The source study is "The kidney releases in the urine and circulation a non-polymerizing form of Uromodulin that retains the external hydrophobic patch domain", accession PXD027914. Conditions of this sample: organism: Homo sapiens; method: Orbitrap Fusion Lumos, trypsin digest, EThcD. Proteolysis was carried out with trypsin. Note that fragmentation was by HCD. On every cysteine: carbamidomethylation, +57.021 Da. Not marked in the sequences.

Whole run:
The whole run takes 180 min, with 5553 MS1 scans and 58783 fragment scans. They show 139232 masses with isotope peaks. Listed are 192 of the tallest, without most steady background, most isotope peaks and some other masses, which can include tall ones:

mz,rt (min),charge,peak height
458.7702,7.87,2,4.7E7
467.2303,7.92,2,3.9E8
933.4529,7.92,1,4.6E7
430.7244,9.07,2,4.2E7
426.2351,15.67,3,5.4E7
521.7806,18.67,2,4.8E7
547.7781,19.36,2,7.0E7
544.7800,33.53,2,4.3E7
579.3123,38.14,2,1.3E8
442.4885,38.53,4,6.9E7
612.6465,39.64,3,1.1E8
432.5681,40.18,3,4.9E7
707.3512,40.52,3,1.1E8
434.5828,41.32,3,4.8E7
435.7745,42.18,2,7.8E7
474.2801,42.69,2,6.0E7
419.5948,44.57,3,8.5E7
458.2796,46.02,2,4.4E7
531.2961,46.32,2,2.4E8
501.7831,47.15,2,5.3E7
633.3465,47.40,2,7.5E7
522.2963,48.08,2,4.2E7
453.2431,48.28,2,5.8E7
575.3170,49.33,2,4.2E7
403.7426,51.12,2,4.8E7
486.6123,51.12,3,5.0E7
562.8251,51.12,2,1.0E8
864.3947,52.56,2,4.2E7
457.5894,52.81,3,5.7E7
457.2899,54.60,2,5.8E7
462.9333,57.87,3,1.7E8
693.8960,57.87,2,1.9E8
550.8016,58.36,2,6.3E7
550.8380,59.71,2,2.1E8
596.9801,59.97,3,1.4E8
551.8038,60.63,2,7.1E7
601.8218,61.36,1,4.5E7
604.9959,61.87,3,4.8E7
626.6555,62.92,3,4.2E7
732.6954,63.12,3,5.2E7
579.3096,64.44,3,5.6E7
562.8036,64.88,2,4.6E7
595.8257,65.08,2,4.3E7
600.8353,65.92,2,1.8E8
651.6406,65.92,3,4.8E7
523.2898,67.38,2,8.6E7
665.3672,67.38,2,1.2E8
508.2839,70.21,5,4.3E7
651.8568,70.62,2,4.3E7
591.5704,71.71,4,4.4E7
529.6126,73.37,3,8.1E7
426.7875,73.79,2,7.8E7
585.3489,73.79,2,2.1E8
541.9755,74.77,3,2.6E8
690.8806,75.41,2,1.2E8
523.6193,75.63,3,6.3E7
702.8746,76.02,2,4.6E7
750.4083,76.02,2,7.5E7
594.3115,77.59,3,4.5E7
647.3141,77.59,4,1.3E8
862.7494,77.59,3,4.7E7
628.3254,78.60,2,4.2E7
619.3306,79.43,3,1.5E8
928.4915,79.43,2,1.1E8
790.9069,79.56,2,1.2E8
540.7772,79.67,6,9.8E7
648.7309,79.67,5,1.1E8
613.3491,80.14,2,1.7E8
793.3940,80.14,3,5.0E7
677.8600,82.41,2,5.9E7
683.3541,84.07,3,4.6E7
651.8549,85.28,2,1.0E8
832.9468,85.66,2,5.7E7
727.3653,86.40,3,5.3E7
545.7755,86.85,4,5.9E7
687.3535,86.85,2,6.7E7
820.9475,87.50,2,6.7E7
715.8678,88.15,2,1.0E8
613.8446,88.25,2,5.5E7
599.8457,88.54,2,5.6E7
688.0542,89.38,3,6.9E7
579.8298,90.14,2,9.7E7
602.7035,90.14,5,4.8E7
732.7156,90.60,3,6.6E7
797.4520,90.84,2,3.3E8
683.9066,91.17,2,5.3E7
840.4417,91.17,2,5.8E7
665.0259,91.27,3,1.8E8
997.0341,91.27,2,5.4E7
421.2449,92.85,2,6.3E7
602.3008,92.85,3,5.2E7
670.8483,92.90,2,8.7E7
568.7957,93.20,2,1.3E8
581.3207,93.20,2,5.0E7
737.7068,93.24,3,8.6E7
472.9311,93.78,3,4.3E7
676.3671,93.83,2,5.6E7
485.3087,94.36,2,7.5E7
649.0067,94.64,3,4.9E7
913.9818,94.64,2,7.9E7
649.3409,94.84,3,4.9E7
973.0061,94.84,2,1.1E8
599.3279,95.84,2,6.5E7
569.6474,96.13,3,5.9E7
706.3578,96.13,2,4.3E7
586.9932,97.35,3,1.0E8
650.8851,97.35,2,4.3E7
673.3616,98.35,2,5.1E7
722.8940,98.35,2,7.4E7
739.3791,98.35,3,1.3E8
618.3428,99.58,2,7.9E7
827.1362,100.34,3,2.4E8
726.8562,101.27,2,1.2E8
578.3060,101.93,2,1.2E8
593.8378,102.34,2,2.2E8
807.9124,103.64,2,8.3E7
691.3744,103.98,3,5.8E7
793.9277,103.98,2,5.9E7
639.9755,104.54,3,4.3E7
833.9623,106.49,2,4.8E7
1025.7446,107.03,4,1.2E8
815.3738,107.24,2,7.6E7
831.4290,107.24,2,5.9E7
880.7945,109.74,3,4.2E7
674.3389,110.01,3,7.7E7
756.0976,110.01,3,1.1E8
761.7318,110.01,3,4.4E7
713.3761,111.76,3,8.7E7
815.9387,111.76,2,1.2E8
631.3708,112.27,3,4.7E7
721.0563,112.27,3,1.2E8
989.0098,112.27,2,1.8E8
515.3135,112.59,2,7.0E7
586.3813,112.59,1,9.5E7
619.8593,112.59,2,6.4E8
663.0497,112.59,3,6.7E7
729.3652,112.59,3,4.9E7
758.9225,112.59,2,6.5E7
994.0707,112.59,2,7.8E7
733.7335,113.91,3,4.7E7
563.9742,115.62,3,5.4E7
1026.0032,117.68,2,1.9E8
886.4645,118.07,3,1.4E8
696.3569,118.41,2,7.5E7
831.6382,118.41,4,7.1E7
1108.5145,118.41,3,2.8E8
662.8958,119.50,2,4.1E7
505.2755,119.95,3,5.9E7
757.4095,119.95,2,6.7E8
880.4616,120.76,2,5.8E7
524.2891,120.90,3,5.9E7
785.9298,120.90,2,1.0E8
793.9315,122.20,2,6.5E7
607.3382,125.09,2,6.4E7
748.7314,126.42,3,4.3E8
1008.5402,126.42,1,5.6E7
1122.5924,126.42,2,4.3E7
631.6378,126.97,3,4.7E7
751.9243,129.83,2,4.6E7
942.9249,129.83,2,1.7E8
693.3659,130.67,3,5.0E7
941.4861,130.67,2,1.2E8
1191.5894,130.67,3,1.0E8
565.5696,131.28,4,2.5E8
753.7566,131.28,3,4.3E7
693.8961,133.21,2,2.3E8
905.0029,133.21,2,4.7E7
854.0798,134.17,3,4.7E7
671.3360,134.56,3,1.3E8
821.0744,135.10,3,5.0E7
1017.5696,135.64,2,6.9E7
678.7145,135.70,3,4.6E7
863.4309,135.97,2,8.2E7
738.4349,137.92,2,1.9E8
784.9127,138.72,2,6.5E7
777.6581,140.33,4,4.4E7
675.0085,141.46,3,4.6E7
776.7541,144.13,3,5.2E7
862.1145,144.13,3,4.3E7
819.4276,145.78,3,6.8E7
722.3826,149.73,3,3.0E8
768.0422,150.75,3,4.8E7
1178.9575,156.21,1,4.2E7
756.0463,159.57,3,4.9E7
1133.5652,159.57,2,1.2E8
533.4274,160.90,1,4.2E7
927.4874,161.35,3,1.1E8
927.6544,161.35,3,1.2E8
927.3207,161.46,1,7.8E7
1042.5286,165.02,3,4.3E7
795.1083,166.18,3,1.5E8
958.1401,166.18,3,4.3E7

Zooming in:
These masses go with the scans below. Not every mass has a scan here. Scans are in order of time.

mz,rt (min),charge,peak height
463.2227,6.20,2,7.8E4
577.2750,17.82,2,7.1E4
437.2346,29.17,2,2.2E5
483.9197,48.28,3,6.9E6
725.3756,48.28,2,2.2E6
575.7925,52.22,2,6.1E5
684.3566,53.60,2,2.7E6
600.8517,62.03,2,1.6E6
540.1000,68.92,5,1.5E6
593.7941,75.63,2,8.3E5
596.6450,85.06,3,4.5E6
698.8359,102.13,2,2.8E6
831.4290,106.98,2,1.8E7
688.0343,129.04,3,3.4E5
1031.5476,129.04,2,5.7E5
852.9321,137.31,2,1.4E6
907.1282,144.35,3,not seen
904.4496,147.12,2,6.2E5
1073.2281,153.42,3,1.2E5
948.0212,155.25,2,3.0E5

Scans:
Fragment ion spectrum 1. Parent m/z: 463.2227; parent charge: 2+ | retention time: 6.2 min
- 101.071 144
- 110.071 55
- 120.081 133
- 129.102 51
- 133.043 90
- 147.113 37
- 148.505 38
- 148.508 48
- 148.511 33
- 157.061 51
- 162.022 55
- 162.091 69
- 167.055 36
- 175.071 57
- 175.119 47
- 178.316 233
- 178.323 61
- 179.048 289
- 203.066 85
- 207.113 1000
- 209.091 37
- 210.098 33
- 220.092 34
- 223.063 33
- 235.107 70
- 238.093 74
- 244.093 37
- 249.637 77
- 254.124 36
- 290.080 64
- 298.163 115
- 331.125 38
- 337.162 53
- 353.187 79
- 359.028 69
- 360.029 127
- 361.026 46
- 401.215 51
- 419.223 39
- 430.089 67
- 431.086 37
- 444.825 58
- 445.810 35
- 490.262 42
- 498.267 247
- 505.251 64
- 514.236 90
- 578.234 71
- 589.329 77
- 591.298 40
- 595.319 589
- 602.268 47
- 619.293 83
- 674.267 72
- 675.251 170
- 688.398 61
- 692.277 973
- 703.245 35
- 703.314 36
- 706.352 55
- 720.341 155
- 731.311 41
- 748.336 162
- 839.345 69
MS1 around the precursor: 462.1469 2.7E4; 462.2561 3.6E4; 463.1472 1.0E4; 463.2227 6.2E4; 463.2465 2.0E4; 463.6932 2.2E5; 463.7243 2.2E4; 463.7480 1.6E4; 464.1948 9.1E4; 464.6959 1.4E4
Hits:
1. SDQPPPER (prob. 65%)
Fragment matches: 175.119 y_1; 401.215 y_3; 498.267 y_4; 249.637 y_4 2+; 595.319 y_5; 298.163 y_5 2+; 203.066 b_2; 331.125 b_3; 706.352 y_6-NH3; 353.187 y_6-H2O 2+; 175.071 a_2; 101.071 imm. Q
Likely also present: SFNRNEC/2 at m/z 463.69, with 179.048 y_1; 235.107 b_2; 505.251 b_4; 578.234 y_4; 619.293 b_5; 692.277 y_5; 748.336 b_6; 839.345 y_6

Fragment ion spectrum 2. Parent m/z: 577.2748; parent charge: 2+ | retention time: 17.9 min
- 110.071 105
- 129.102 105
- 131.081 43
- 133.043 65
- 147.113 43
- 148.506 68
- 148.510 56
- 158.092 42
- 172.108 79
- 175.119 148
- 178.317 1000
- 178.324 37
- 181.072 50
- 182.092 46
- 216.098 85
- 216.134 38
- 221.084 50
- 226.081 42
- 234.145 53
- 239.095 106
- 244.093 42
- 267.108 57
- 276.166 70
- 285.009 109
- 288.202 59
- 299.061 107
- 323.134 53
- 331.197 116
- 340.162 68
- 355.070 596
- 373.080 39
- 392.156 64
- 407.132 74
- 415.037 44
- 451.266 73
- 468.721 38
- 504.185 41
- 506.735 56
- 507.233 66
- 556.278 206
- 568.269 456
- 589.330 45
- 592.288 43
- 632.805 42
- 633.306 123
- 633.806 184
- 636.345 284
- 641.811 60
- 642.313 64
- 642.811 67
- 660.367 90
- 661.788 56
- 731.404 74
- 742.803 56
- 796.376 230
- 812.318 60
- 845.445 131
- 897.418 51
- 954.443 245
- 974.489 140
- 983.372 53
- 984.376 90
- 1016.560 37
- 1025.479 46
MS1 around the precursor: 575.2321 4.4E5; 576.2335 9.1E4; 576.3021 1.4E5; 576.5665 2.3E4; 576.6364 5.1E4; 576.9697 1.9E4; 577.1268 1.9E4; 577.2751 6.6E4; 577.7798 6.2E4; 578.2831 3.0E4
Hits:
1. QAGTCGQYLR (prob. 99%)
Fragment matches: 175.119 y_1; 288.202 y_2; 451.266 y_3; 636.345 y_5; 796.376 y_6; 897.418 y_7; 954.443 y_8; 1025.479 y_9; 158.092 y_1-NH3; 468.721 y_8-H2O 2+; 182.092 b_2-H2O; 340.162 b_4-H2O; 172.108 a_2; 568.269 precursor-H2O 2+; 133.043 imm. C(cam)

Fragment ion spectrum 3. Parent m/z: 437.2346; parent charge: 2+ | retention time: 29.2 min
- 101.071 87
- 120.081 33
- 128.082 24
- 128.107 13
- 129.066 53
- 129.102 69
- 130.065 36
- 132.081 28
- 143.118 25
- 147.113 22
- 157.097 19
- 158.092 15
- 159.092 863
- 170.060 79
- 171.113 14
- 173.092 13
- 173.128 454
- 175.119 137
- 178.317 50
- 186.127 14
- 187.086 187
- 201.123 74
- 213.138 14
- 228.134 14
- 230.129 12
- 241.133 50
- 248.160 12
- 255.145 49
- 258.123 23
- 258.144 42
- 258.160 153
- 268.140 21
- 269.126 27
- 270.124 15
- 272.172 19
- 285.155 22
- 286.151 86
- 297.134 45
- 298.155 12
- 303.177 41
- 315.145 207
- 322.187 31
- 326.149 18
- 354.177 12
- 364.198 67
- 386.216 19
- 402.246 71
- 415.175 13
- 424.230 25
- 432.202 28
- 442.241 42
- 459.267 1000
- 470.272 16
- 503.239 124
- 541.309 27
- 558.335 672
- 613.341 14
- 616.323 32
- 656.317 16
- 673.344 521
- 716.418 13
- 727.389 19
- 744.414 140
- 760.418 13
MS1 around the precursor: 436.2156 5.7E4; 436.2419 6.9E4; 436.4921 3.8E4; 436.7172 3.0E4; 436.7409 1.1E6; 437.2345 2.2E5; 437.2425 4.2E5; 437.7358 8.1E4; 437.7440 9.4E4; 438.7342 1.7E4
Hits:
1. SIGLACPR (prob. 99%)
Fragment matches: 175.119 y_1; 272.172 y_2; 432.202 y_3; 503.239 y_4; 616.323 y_5; 673.344 y_6; 201.123 b_2; 258.144 b_3; 158.092 y_1-NH3; 255.145 y_2-NH3; 415.175 y_3-NH3; 656.317 y_6-NH3; 173.128 a_2
Likely also present: GAWVGVQR/2 at m/z 436.74, with 129.066 b_2; 303.177 y_2; 315.145 b_3; 402.246 y_3; 459.267 y_4; 558.335 y_5; 744.414 y_6

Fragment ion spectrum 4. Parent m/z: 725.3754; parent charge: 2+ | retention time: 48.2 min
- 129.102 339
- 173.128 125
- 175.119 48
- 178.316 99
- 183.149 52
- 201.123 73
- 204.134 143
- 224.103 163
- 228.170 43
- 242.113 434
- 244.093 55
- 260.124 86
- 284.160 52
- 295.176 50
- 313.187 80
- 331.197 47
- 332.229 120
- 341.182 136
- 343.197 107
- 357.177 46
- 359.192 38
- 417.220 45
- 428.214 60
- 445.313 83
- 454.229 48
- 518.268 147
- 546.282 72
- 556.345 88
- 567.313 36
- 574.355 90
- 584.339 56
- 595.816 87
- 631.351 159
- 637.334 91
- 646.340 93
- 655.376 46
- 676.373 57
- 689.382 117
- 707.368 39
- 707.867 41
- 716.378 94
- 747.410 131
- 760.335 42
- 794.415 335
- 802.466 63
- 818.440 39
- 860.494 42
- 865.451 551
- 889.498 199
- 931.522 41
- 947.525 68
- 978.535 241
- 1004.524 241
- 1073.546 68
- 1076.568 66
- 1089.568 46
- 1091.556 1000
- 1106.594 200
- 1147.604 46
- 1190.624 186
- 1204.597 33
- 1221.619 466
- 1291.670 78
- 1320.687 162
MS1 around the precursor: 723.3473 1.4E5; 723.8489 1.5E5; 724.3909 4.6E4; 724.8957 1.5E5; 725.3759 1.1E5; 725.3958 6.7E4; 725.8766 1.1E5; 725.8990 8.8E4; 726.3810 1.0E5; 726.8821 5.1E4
Hits:
1. GTTVSDSLDELKGK (prob. 99%)
Fragment matches: 204.134 y_2; 332.229 y_3; 445.313 y_4; 574.355 y_5; 689.382 y_6; 802.466 y_7; 889.498 y_8; 1004.524 y_9; 1091.556 y_10; 546.282 y_10 2+; 1190.624 y_11; 595.816 y_11 2+; 1291.670 y_12; 646.340 y_12 2+; 260.124 b_3; 359.192 b_4; 129.102 y_1-H2O; 556.345 y_5-H2O; 1073.546 y_10-H2O; 637.334 y_12-H2O 2+; 242.113 b_3-H2O; 341.182 b_4-H2O; 428.214 b_5-H2O; 331.197 a_4; 173.128 internal TV-CO; 201.123 internal TV

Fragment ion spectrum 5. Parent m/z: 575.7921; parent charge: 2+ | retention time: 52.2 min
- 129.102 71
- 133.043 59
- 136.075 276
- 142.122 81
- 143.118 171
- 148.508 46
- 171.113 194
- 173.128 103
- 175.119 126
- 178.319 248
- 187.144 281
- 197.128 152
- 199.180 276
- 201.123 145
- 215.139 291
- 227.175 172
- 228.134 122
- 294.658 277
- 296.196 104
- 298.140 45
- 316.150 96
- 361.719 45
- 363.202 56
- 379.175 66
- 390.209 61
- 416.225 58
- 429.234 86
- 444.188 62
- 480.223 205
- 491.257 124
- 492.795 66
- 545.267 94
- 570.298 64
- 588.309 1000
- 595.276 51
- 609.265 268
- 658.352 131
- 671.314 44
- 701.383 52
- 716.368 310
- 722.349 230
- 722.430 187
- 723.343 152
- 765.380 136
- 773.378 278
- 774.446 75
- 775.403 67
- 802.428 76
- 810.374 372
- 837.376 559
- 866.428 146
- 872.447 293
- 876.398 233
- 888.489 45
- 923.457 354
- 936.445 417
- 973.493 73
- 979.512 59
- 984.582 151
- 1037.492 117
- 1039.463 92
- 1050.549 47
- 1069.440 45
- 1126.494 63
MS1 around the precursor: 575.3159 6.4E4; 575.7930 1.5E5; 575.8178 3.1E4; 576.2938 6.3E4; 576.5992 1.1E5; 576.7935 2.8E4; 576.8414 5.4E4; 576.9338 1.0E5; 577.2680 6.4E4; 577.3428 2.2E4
Hits:
1. LTVDLETGM(ox)R (prob. 99%)
Fragment matches: 175.119 y_1; 379.175 y_3; 480.223 y_4; 609.265 y_5; 722.349 y_6; 837.376 y_7; 936.445 y_8; 1037.492 y_9; 215.139 b_2; 429.234 b_4; 416.225 y_4-CH4SO; 545.267 y_5-CH4SO; 658.352 y_6-CH4SO; 773.378 y_7-CH4SO; 872.447 y_8-CH4SO; 973.493 y_9-CH4SO; 197.128 b_2-H2O; 296.196 b_3-H2O; 187.144 a_2; 298.140 internal TVD-H2O; 316.150 internal TVD
Likely also present: GGLYGGPSYCGAPTSQR/3 at m/z 576.60, with 228.134 b_3; 390.209 y_3; 491.257 y_4; 588.309 y_5; 716.368 y_7; 876.398 y_8; 1039.463 y_9; 1069.440 b_11; 1126.494 y_10

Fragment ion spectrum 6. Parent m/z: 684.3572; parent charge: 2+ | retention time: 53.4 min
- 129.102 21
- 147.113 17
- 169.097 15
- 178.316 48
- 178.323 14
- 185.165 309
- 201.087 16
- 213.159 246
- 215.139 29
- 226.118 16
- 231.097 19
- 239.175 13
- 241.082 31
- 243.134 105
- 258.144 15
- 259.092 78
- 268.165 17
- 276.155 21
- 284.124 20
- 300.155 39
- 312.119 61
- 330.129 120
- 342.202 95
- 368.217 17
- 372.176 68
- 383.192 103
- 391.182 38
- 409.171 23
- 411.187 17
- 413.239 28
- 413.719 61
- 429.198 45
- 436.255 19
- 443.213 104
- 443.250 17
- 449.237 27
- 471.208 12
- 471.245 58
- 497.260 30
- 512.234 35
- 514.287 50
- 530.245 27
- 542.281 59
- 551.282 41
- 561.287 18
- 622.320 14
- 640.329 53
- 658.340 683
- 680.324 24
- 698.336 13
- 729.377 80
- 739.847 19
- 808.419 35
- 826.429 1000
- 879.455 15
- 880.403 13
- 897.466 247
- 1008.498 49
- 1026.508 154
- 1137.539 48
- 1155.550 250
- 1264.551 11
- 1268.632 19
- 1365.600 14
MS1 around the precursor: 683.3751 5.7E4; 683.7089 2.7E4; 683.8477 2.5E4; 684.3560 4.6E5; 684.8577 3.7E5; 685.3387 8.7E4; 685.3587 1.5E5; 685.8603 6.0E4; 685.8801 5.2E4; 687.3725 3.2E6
Hits:
1. VLEEAPAPGLDEK (prob. 45%)
2. VLEEAPAPGIDEK (prob. 45%)
3. VIEEAPAPGIDEK (prob. 5%)
These differ only by I and L, which have the same mass.
Fragment matches for the first candidate: 147.113 y_1; 276.155 y_2; 391.182 y_3; 561.287 y_5; 658.340 y_6; 729.377 y_7; 826.429 y_8; 413.719 y_8 2+; 897.466 y_9; 449.237 y_9 2+; 1026.508 y_10; 1155.550 y_11; 1268.632 y_12; 213.159 b_2; 342.202 b_3; 471.245 b_4; 542.281 b_5; 129.102 y_1-H2O; 258.144 y_2-H2O; 640.329 y_6-H2O; 808.419 y_8-H2O; 879.455 y_9-H2O; 1008.498 y_10-H2O; 1137.539 y_11-H2O; 185.165 a_2; 443.250 a_4; 514.287 a_5; 169.097 internal AP; 201.087 internal EA; 215.139 internal LE-CO; 226.118 internal APG; 231.097 internal EE-CO; 241.082 internal EE-H2O; 243.134 internal LE; 259.092 internal EE; 268.165 internal PGL; 312.119 internal EEA-H2O; 330.129 internal EEA; 372.176 internal LEE; 383.192 internal PGLD; 436.255 internal PAPGL; 443.213 internal LEEA; 512.234 internal PGLDE; 551.282 internal PAPGLD

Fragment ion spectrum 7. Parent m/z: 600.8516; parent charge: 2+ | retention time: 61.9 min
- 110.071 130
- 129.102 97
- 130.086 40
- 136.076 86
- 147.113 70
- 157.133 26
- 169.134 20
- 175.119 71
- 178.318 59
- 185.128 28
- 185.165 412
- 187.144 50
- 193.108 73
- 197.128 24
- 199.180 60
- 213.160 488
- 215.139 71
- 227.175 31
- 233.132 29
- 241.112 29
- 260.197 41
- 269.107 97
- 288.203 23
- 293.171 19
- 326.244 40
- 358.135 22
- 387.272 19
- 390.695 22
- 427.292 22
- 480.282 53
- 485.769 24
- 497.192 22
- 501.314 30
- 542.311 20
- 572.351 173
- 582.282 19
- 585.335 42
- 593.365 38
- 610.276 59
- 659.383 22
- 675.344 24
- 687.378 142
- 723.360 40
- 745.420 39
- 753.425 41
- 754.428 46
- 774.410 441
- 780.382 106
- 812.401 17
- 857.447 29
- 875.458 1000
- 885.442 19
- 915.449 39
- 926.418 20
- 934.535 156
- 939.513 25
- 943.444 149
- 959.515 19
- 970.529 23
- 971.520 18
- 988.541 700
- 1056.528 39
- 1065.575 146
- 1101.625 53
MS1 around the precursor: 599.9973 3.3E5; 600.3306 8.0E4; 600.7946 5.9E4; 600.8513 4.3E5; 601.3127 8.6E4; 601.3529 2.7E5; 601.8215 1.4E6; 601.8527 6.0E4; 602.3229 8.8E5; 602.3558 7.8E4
Hits:
1. VLITSDANVIR (prob. 99%)
Fragment matches: 175.119 y_1; 288.203 y_2; 387.272 y_3; 501.314 y_4; 572.351 y_5; 687.378 y_6; 774.410 y_7; 875.458 y_8; 988.541 y_9; 1101.625 y_10; 213.160 b_2; 326.244 b_3; 427.292 b_4; 857.447 y_8-H2O; 970.529 y_9-H2O; 971.520 y_9-NH3; 485.769 y_9-H2O 2+; 542.311 y_10-H2O 2+; 185.165 a_2; 187.144 internal IT-CO; 197.128 internal IT-H2O; 199.180 internal LI-CO; 215.139 internal IT; 227.175 internal LI

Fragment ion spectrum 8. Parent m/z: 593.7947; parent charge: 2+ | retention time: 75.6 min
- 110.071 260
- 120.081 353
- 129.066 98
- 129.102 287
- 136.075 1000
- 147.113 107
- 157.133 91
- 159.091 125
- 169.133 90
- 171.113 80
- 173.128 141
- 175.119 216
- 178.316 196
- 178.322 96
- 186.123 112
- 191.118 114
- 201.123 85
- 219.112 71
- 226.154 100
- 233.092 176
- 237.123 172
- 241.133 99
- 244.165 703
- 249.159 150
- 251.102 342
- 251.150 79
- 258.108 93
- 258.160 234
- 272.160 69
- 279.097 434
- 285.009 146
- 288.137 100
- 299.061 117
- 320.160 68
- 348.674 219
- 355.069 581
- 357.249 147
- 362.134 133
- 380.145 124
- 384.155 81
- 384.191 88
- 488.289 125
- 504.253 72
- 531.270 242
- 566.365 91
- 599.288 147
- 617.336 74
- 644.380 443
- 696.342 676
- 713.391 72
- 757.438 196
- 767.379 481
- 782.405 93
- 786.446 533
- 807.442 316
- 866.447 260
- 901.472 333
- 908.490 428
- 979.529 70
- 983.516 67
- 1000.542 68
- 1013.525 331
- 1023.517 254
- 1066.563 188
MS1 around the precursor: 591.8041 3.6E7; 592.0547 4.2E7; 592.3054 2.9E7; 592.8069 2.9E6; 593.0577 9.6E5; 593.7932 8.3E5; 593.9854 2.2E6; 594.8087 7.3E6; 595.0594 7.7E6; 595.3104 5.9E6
Hits:
1. YDTYGVMLPK (prob. 99%)
Fragment matches: 147.113 y_1; 244.165 y_2; 357.249 y_3; 488.289 y_4; 644.380 y_6; 807.442 y_7; 908.490 y_8; 1023.517 y_9; 279.097 b_2; 380.145 b_3; 129.102 y_1-H2O; 226.154 y_2-H2O; 362.134 b_3-H2O; 251.102 a_2; 288.137 internal GVM; 320.160 internal YGV; 136.075 imm. Y

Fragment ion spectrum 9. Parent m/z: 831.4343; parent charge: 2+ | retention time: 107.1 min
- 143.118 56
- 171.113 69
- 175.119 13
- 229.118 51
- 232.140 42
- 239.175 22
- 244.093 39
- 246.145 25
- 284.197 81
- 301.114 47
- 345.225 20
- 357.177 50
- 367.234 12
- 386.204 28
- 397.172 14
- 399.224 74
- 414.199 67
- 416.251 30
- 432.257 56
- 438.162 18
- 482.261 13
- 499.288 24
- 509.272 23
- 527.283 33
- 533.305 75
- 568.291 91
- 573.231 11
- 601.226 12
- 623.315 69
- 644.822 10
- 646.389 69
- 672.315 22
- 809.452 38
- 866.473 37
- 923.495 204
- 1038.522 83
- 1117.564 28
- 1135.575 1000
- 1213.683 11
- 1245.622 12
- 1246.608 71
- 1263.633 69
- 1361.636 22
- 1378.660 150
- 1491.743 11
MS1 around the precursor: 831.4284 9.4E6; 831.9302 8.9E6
Hits:
1. GLIDQPDGGYLTSLGR (prob. 90%)
Fragment matches: 175.119 y_1; 232.140 y_2; 345.225 y_3; 432.257 y_4; 533.305 y_5; 646.389 y_6; 809.452 y_7; 866.473 y_8; 923.495 y_9; 1038.522 y_10; 1135.575 y_11; 568.291 y_11 2+; 1263.633 y_12; 1378.660 y_13; 1491.743 y_14; 171.113 b_2; 284.197 b_3; 399.224 b_4; 527.283 b_5; 1117.564 y_11-H2O; 1245.622 y_12-H2O; 1246.608 y_12-NH3; 623.315 y_12-H2O 2+; 1361.636 y_13-NH3; 509.272 b_5-H2O; 143.118 a_2; 499.288 a_5; 229.118 internal ID; 244.093 internal DQ; 357.177 internal IDQ

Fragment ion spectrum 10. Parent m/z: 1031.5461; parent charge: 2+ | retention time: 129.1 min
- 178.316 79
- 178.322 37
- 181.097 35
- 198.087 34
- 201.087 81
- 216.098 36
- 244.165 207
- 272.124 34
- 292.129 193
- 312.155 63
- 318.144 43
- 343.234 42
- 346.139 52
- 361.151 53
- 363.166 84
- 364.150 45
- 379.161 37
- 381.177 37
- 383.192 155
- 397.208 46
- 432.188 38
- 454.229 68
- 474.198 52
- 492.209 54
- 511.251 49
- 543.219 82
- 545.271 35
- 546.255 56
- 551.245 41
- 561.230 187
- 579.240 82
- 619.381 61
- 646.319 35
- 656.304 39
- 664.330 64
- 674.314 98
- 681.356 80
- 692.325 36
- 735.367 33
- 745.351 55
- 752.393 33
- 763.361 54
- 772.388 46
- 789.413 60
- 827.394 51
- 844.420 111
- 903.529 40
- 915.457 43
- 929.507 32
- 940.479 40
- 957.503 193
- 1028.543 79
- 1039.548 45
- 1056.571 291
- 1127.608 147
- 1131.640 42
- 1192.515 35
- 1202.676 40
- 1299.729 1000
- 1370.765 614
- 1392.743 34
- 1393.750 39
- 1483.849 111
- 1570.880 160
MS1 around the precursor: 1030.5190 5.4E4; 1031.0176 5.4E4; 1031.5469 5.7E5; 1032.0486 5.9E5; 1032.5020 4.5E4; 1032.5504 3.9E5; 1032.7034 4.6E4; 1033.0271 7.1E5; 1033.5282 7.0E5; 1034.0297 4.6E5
Hits:
1. EAYQSIAPAVENGLYLVPK (prob. 99%)
Fragment matches: 244.165 y_2; 343.234 y_3; 619.381 y_5; 903.529 y_8; 1131.640 y_10; 1202.676 y_11; 1299.729 y_12; 1370.765 y_13; 1483.849 y_14; 1570.880 y_15; 201.087 b_2; 364.150 b_3; 492.209 b_4; 579.240 b_5; 692.325 b_6; 763.361 b_7; 346.139 b_3-H2O; 474.198 b_4-H2O; 561.230 b_5-H2O; 674.314 b_6-H2O; 745.351 b_7-H2O; 551.245 a_5; 664.330 a_6; 735.367 a_7; 198.087 internal QS-H2O; 216.098 internal QS; 292.129 internal YQ; 361.151 internal YQS-H2O; 363.166 internal AYQ; 379.161 internal YQS; 397.208 internal PAVE; 511.251 internal PAVEN

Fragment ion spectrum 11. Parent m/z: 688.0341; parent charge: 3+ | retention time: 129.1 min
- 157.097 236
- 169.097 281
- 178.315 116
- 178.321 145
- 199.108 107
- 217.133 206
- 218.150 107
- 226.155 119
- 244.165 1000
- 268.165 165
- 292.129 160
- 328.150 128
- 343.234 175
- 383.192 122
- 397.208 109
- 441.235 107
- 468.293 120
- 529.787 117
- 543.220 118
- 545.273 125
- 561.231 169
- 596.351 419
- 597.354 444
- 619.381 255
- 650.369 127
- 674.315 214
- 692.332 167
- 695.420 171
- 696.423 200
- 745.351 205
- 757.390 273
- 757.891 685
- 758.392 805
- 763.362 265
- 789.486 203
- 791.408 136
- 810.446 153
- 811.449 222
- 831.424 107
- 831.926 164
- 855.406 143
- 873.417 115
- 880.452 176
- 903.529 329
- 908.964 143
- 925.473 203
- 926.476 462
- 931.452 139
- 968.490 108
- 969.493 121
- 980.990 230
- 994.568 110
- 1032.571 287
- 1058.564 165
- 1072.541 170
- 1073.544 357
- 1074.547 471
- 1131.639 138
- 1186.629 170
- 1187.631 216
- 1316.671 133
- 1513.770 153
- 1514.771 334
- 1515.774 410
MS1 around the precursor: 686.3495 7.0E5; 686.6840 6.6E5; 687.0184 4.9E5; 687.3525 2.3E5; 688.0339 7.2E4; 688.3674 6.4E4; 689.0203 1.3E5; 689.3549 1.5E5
Same neutral mass as scan 10, at another charge and at about the same time. The peaks in common include scan 10's b_7, y_2, y_3, y_5, y_8 and y_10.
Hits:
1. EAYQSIAPAVENGLYLVPK (prob. 99%)
Fragment matches: 244.165 y_2; 343.234 y_3; 619.381 y_5; 789.486 y_7; 903.529 y_8; 1032.571 y_9; 1131.639 y_10; 650.369 y_12 2+; 763.362 b_7; 931.452 b_9; 226.155 y_2-H2O; 561.231 b_5-H2O; 674.315 b_6-H2O; 745.351 b_7-H2O; 268.165 internal PAV; 397.208 internal PAVE

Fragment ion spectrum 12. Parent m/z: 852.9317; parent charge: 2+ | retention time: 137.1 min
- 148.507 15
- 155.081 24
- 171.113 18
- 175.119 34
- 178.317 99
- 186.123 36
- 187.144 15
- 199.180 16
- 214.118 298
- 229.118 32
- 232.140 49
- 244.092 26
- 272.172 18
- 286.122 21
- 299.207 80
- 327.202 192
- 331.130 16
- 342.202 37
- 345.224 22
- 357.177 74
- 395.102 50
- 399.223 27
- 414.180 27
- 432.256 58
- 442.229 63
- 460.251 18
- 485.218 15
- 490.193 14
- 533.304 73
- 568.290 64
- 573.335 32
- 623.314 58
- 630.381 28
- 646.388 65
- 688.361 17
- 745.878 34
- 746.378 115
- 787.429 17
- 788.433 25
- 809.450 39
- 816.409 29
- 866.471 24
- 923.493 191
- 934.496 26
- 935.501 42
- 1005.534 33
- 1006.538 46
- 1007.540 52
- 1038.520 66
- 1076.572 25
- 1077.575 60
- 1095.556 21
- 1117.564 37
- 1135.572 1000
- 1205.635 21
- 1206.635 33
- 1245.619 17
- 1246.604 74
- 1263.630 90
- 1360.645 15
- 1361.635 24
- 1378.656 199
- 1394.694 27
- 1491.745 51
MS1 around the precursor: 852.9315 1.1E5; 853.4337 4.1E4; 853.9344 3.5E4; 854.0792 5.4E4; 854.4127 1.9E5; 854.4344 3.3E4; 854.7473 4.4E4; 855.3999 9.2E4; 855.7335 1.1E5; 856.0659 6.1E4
Against scan 9, this peptide measures about 42.99 Da heavier. Recurring here: scan 9's y_8, y_9, y_10, y_11, y_11 2+, y_12, y_13 and y_14. Shifted by that mass: that scan's b_4 to 442.229.
Hits:
1. (carb)-GLIDQPDGGYLTSLGR (prob. 85%)
Fragment matches: 175.119 y_1; 232.140 y_2; 345.224 y_3; 432.256 y_4; 533.304 y_5; 646.388 y_6; 809.450 y_7; 866.471 y_8; 923.493 y_9; 1038.520 y_10; 1135.572 y_11; 568.290 y_11 2+; 1263.630 y_12; 1378.656 y_13; 1491.745 y_14; 746.378 y_14 2+; 214.118 b_2; 327.202 b_3; 442.229 b_4; 1360.645 b_13; 1117.564 y_11-H2O; 1245.619 y_12-H2O; 1246.604 y_12-NH3; 623.314 y_12-H2O 2+; 1361.635 y_13-NH3; 186.123 a_2; 299.207 a_3; 171.113 internal LG; 229.118 internal ID; 244.092 internal DQ; 342.202 internal LID; 357.177 internal IDQ; 490.193 internal PDGGY

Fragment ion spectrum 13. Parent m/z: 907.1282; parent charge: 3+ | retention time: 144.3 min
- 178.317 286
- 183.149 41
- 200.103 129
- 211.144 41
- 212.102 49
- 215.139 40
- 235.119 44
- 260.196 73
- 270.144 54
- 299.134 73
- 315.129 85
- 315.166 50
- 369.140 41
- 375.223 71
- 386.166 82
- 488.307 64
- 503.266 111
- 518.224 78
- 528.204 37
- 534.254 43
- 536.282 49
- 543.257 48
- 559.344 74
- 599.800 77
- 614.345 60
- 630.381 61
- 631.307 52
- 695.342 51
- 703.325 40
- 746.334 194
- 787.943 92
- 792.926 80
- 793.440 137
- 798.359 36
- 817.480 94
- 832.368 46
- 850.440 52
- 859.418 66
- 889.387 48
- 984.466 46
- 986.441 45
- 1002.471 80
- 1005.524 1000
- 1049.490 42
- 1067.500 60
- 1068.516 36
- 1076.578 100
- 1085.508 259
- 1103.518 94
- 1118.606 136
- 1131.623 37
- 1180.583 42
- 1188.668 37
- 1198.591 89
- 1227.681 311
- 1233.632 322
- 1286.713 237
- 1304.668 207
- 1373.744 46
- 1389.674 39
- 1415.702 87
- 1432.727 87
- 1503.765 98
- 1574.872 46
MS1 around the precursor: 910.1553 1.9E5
Hits:
1. VSTAGSAEEGLTIAQADLPDYAALDLK (prob. 50%)
2. VSTAGSAEEGLTIAQADIPDYAALDLK (prob. 50%)
These differ only by I and L, which have the same mass.
Fragment matches for the first candidate: 260.196 y_2; 375.223 y_3; 488.307 y_4; 559.344 y_5; 630.381 y_6; 793.440 y_7; 1005.524 y_9; 503.266 y_9 2+; 1118.606 y_10; 1233.632 y_11; 1304.668 y_12; 1432.727 y_13; 1503.765 y_14; 703.325 b_8; 832.368 b_9; 889.387 b_10; 1002.471 b_11; 1103.518 b_12; 1415.702 b_15; 850.440 y_16-H2O 2+; 270.144 b_3-H2O; 984.466 b_11-H2O; 1085.508 b_12-H2O; 1198.591 b_13-H2O; 183.149 internal LP-CO; 200.103 internal AQ; 211.144 internal LP; 215.139 internal LT; 315.129 internal QAD; 386.166 internal AQAD; 518.224 internal PDYAA; 631.307 internal PDYAAL
Likely also present: NDPNSPIAGMPILEAFK/2 at m/z 907.46, with 528.204 b_5; 817.480 y_7; 1076.578 y_10; 1286.713 y_12; 1373.744 y_13

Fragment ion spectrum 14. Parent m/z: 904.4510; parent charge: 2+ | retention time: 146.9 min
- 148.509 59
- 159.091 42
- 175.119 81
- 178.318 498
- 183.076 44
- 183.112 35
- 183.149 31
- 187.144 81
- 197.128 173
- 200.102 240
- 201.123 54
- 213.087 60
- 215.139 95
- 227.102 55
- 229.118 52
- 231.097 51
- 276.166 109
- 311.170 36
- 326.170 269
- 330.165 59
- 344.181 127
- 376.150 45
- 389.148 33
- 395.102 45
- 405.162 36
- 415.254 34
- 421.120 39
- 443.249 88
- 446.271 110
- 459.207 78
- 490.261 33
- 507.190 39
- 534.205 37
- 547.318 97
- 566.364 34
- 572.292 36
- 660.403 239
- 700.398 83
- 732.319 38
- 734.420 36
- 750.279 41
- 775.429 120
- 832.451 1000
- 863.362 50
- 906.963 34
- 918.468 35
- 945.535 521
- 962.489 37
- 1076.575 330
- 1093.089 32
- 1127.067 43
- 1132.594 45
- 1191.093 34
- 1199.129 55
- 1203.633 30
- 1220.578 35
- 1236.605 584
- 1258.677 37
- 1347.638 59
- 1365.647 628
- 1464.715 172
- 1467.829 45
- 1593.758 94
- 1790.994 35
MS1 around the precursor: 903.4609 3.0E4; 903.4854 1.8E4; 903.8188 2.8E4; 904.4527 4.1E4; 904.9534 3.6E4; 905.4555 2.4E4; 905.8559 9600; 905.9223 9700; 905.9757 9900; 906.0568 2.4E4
Hits:
1. ITEVECMIGDLTGITR (prob. 99%)
Fragment matches: 175.119 y_1; 276.166 y_2; 446.271 y_4; 547.318 y_5; 660.403 y_6; 775.429 y_7; 832.451 y_8; 945.535 y_9; 1076.575 y_10; 1236.605 y_11; 1365.647 y_12; 1464.715 y_13; 1593.758 y_14; 215.139 b_2; 344.181 b_3; 443.249 b_4; 572.292 b_5; 732.319 b_6; 863.362 b_7; 1347.638 y_12-H2O; 197.128 b_2-H2O; 326.170 b_3-H2O; 187.144 a_2; 415.254 a_4; 201.123 internal EV-CO; 213.087 internal TE-H2O; 229.118 internal EV; 231.097 internal TE; 330.165 internal TEV; 389.148 internal VEC; 405.162 internal CMI; 421.120 internal ECM; 459.207 internal TEVE; 534.205 internal ECMI

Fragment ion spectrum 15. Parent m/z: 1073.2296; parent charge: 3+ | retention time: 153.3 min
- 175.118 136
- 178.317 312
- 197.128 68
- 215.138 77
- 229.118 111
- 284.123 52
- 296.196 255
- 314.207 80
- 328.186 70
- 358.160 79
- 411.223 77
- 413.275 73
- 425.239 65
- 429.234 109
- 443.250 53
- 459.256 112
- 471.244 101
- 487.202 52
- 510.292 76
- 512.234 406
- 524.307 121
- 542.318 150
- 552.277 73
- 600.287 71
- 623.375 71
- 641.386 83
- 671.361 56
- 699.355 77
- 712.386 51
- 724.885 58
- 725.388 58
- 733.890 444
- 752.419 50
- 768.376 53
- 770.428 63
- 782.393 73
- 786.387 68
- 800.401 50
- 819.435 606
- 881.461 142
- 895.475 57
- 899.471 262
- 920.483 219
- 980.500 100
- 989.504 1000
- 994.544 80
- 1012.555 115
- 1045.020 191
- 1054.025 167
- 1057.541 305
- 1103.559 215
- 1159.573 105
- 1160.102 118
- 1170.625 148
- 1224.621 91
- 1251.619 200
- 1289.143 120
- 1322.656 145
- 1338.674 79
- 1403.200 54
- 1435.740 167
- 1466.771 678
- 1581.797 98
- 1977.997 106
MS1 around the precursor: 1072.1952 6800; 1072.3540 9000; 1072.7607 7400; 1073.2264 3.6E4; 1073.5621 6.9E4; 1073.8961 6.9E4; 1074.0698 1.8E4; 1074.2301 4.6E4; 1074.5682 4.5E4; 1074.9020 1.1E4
Hits:
1. ITVVEVEEIVEPGELDPAQIHTPGIYVDR (prob. 99%)
Fragment matches: 175.118 y_1; 552.277 y_4; 819.435 y_7; 920.483 y_8; 1057.541 y_9; 1170.625 y_10; 1466.771 y_13; 733.890 y_13 2+; 1581.797 y_14; 1977.997 y_18; 989.504 y_18 2+; 1054.025 y_19 2+; 1103.559 y_20 2+; 1160.102 y_21 2+; 1224.621 y_22 2+; 1289.143 y_23 2+; 1338.674 y_24 2+; 1403.200 y_25 2+; 215.138 b_2; 314.207 b_3; 413.275 b_4; 542.318 b_5; 641.386 b_6; 770.428 b_7; 899.471 b_8; 1012.555 b_9; 724.885 y_13-H2O 2+; 782.393 y_14-H2O 2+; 980.500 y_18-H2O 2+; 1045.020 y_19-H2O 2+; 197.128 b_2-H2O; 296.196 b_3-H2O; 524.307 b_5-H2O; 623.375 b_6-H2O; 752.419 b_7-H2O; 881.461 b_8-H2O; 994.544 b_9-H2O; 229.118 internal VE; 284.123 internal EPG; 328.186 internal VVE; 358.160 internal EVE; 429.234 internal TVVE; 471.244 internal VEEI; 487.202 internal EVEE; 512.234 internal PGELD; 725.388 y_13-H2O 2+ isotope

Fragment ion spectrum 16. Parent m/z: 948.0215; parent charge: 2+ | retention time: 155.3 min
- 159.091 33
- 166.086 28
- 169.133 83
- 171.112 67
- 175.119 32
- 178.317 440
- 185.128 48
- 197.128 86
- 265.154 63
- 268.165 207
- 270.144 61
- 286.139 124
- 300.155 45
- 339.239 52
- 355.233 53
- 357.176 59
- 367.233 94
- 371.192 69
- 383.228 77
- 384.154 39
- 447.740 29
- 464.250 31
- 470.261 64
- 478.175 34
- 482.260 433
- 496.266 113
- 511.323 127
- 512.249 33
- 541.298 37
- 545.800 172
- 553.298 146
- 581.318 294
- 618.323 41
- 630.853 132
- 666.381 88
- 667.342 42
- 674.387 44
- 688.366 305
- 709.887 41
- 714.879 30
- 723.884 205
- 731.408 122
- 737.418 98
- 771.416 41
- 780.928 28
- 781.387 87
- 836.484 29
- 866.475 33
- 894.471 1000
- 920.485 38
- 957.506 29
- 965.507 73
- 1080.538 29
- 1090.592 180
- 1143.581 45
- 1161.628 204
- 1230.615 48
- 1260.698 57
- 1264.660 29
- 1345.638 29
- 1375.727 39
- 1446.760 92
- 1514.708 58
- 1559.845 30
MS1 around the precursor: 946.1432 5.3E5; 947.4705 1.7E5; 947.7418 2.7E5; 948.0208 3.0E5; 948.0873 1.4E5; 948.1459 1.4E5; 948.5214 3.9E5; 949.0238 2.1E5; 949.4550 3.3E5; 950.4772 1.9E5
Hits:
1. YGYKPTAIPVAVDALAVF (prob. 99%)
Fragment matches: 166.086 y_1; 265.154 y_2; 384.154 b_3; 512.249 b_4; 781.387 b_7; 894.471 b_8; 496.266 b_9 2+; 1090.592 b_10; 545.800 b_10 2+; 1161.628 b_11; 581.318 b_11 2+; 1260.698 b_12; 630.853 b_12 2+; 1375.727 b_13; 688.366 b_13 2+; 1446.760 b_14; 723.884 b_14 2+; 1559.845 b_15; 714.879 b_14-H2O 2+; 771.416 b_15-H2O 2+; 866.475 a_8; 169.133 internal PV-CO; 171.112 internal VA; 185.128 internal AI; 197.128 internal PV; 268.165 internal PVA; 270.144 internal PTA; 286.139 internal AVD; 300.155 internal DAL; 355.233 internal ALAV; 357.176 internal AVDA; 367.233 internal PVAV; 371.192 internal DALA; 383.228 internal PTAI; 482.260 internal PVAVD; 553.298 internal PVAVDA

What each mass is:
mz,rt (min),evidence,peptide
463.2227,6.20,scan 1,SDQPPPER (uncertain)
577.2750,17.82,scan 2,QAGTCGQYLR
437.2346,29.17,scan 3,SIGLACPR
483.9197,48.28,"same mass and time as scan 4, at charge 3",GTTVSDSLDELKGK
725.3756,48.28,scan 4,GTTVSDSLDELKGK
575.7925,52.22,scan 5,LTVDLETGM(ox)R
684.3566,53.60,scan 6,VLEEAPAPGLDEK (I or L uncertain)
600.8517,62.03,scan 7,VLITSDANVIR
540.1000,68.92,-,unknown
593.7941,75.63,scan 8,YDTYGVMLPK
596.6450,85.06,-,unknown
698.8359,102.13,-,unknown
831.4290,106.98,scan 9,GLIDQPDGGYLTSLGR
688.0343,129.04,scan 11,EAYQSIAPAVENGLYLVPK
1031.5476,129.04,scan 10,EAYQSIAPAVENGLYLVPK
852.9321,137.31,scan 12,(carb)-GLIDQPDGGYLTSLGR
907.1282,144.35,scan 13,VSTAGSAEEGLTIAQADLPDYAALDLK (I or L uncertain)
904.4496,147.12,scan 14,ITEVECMIGDLTGITR
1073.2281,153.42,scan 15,ITVVEVEEIVEPGELDPAQIHTPGIYVDR
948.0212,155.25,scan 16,YGYKPTAIPVAVDALAVF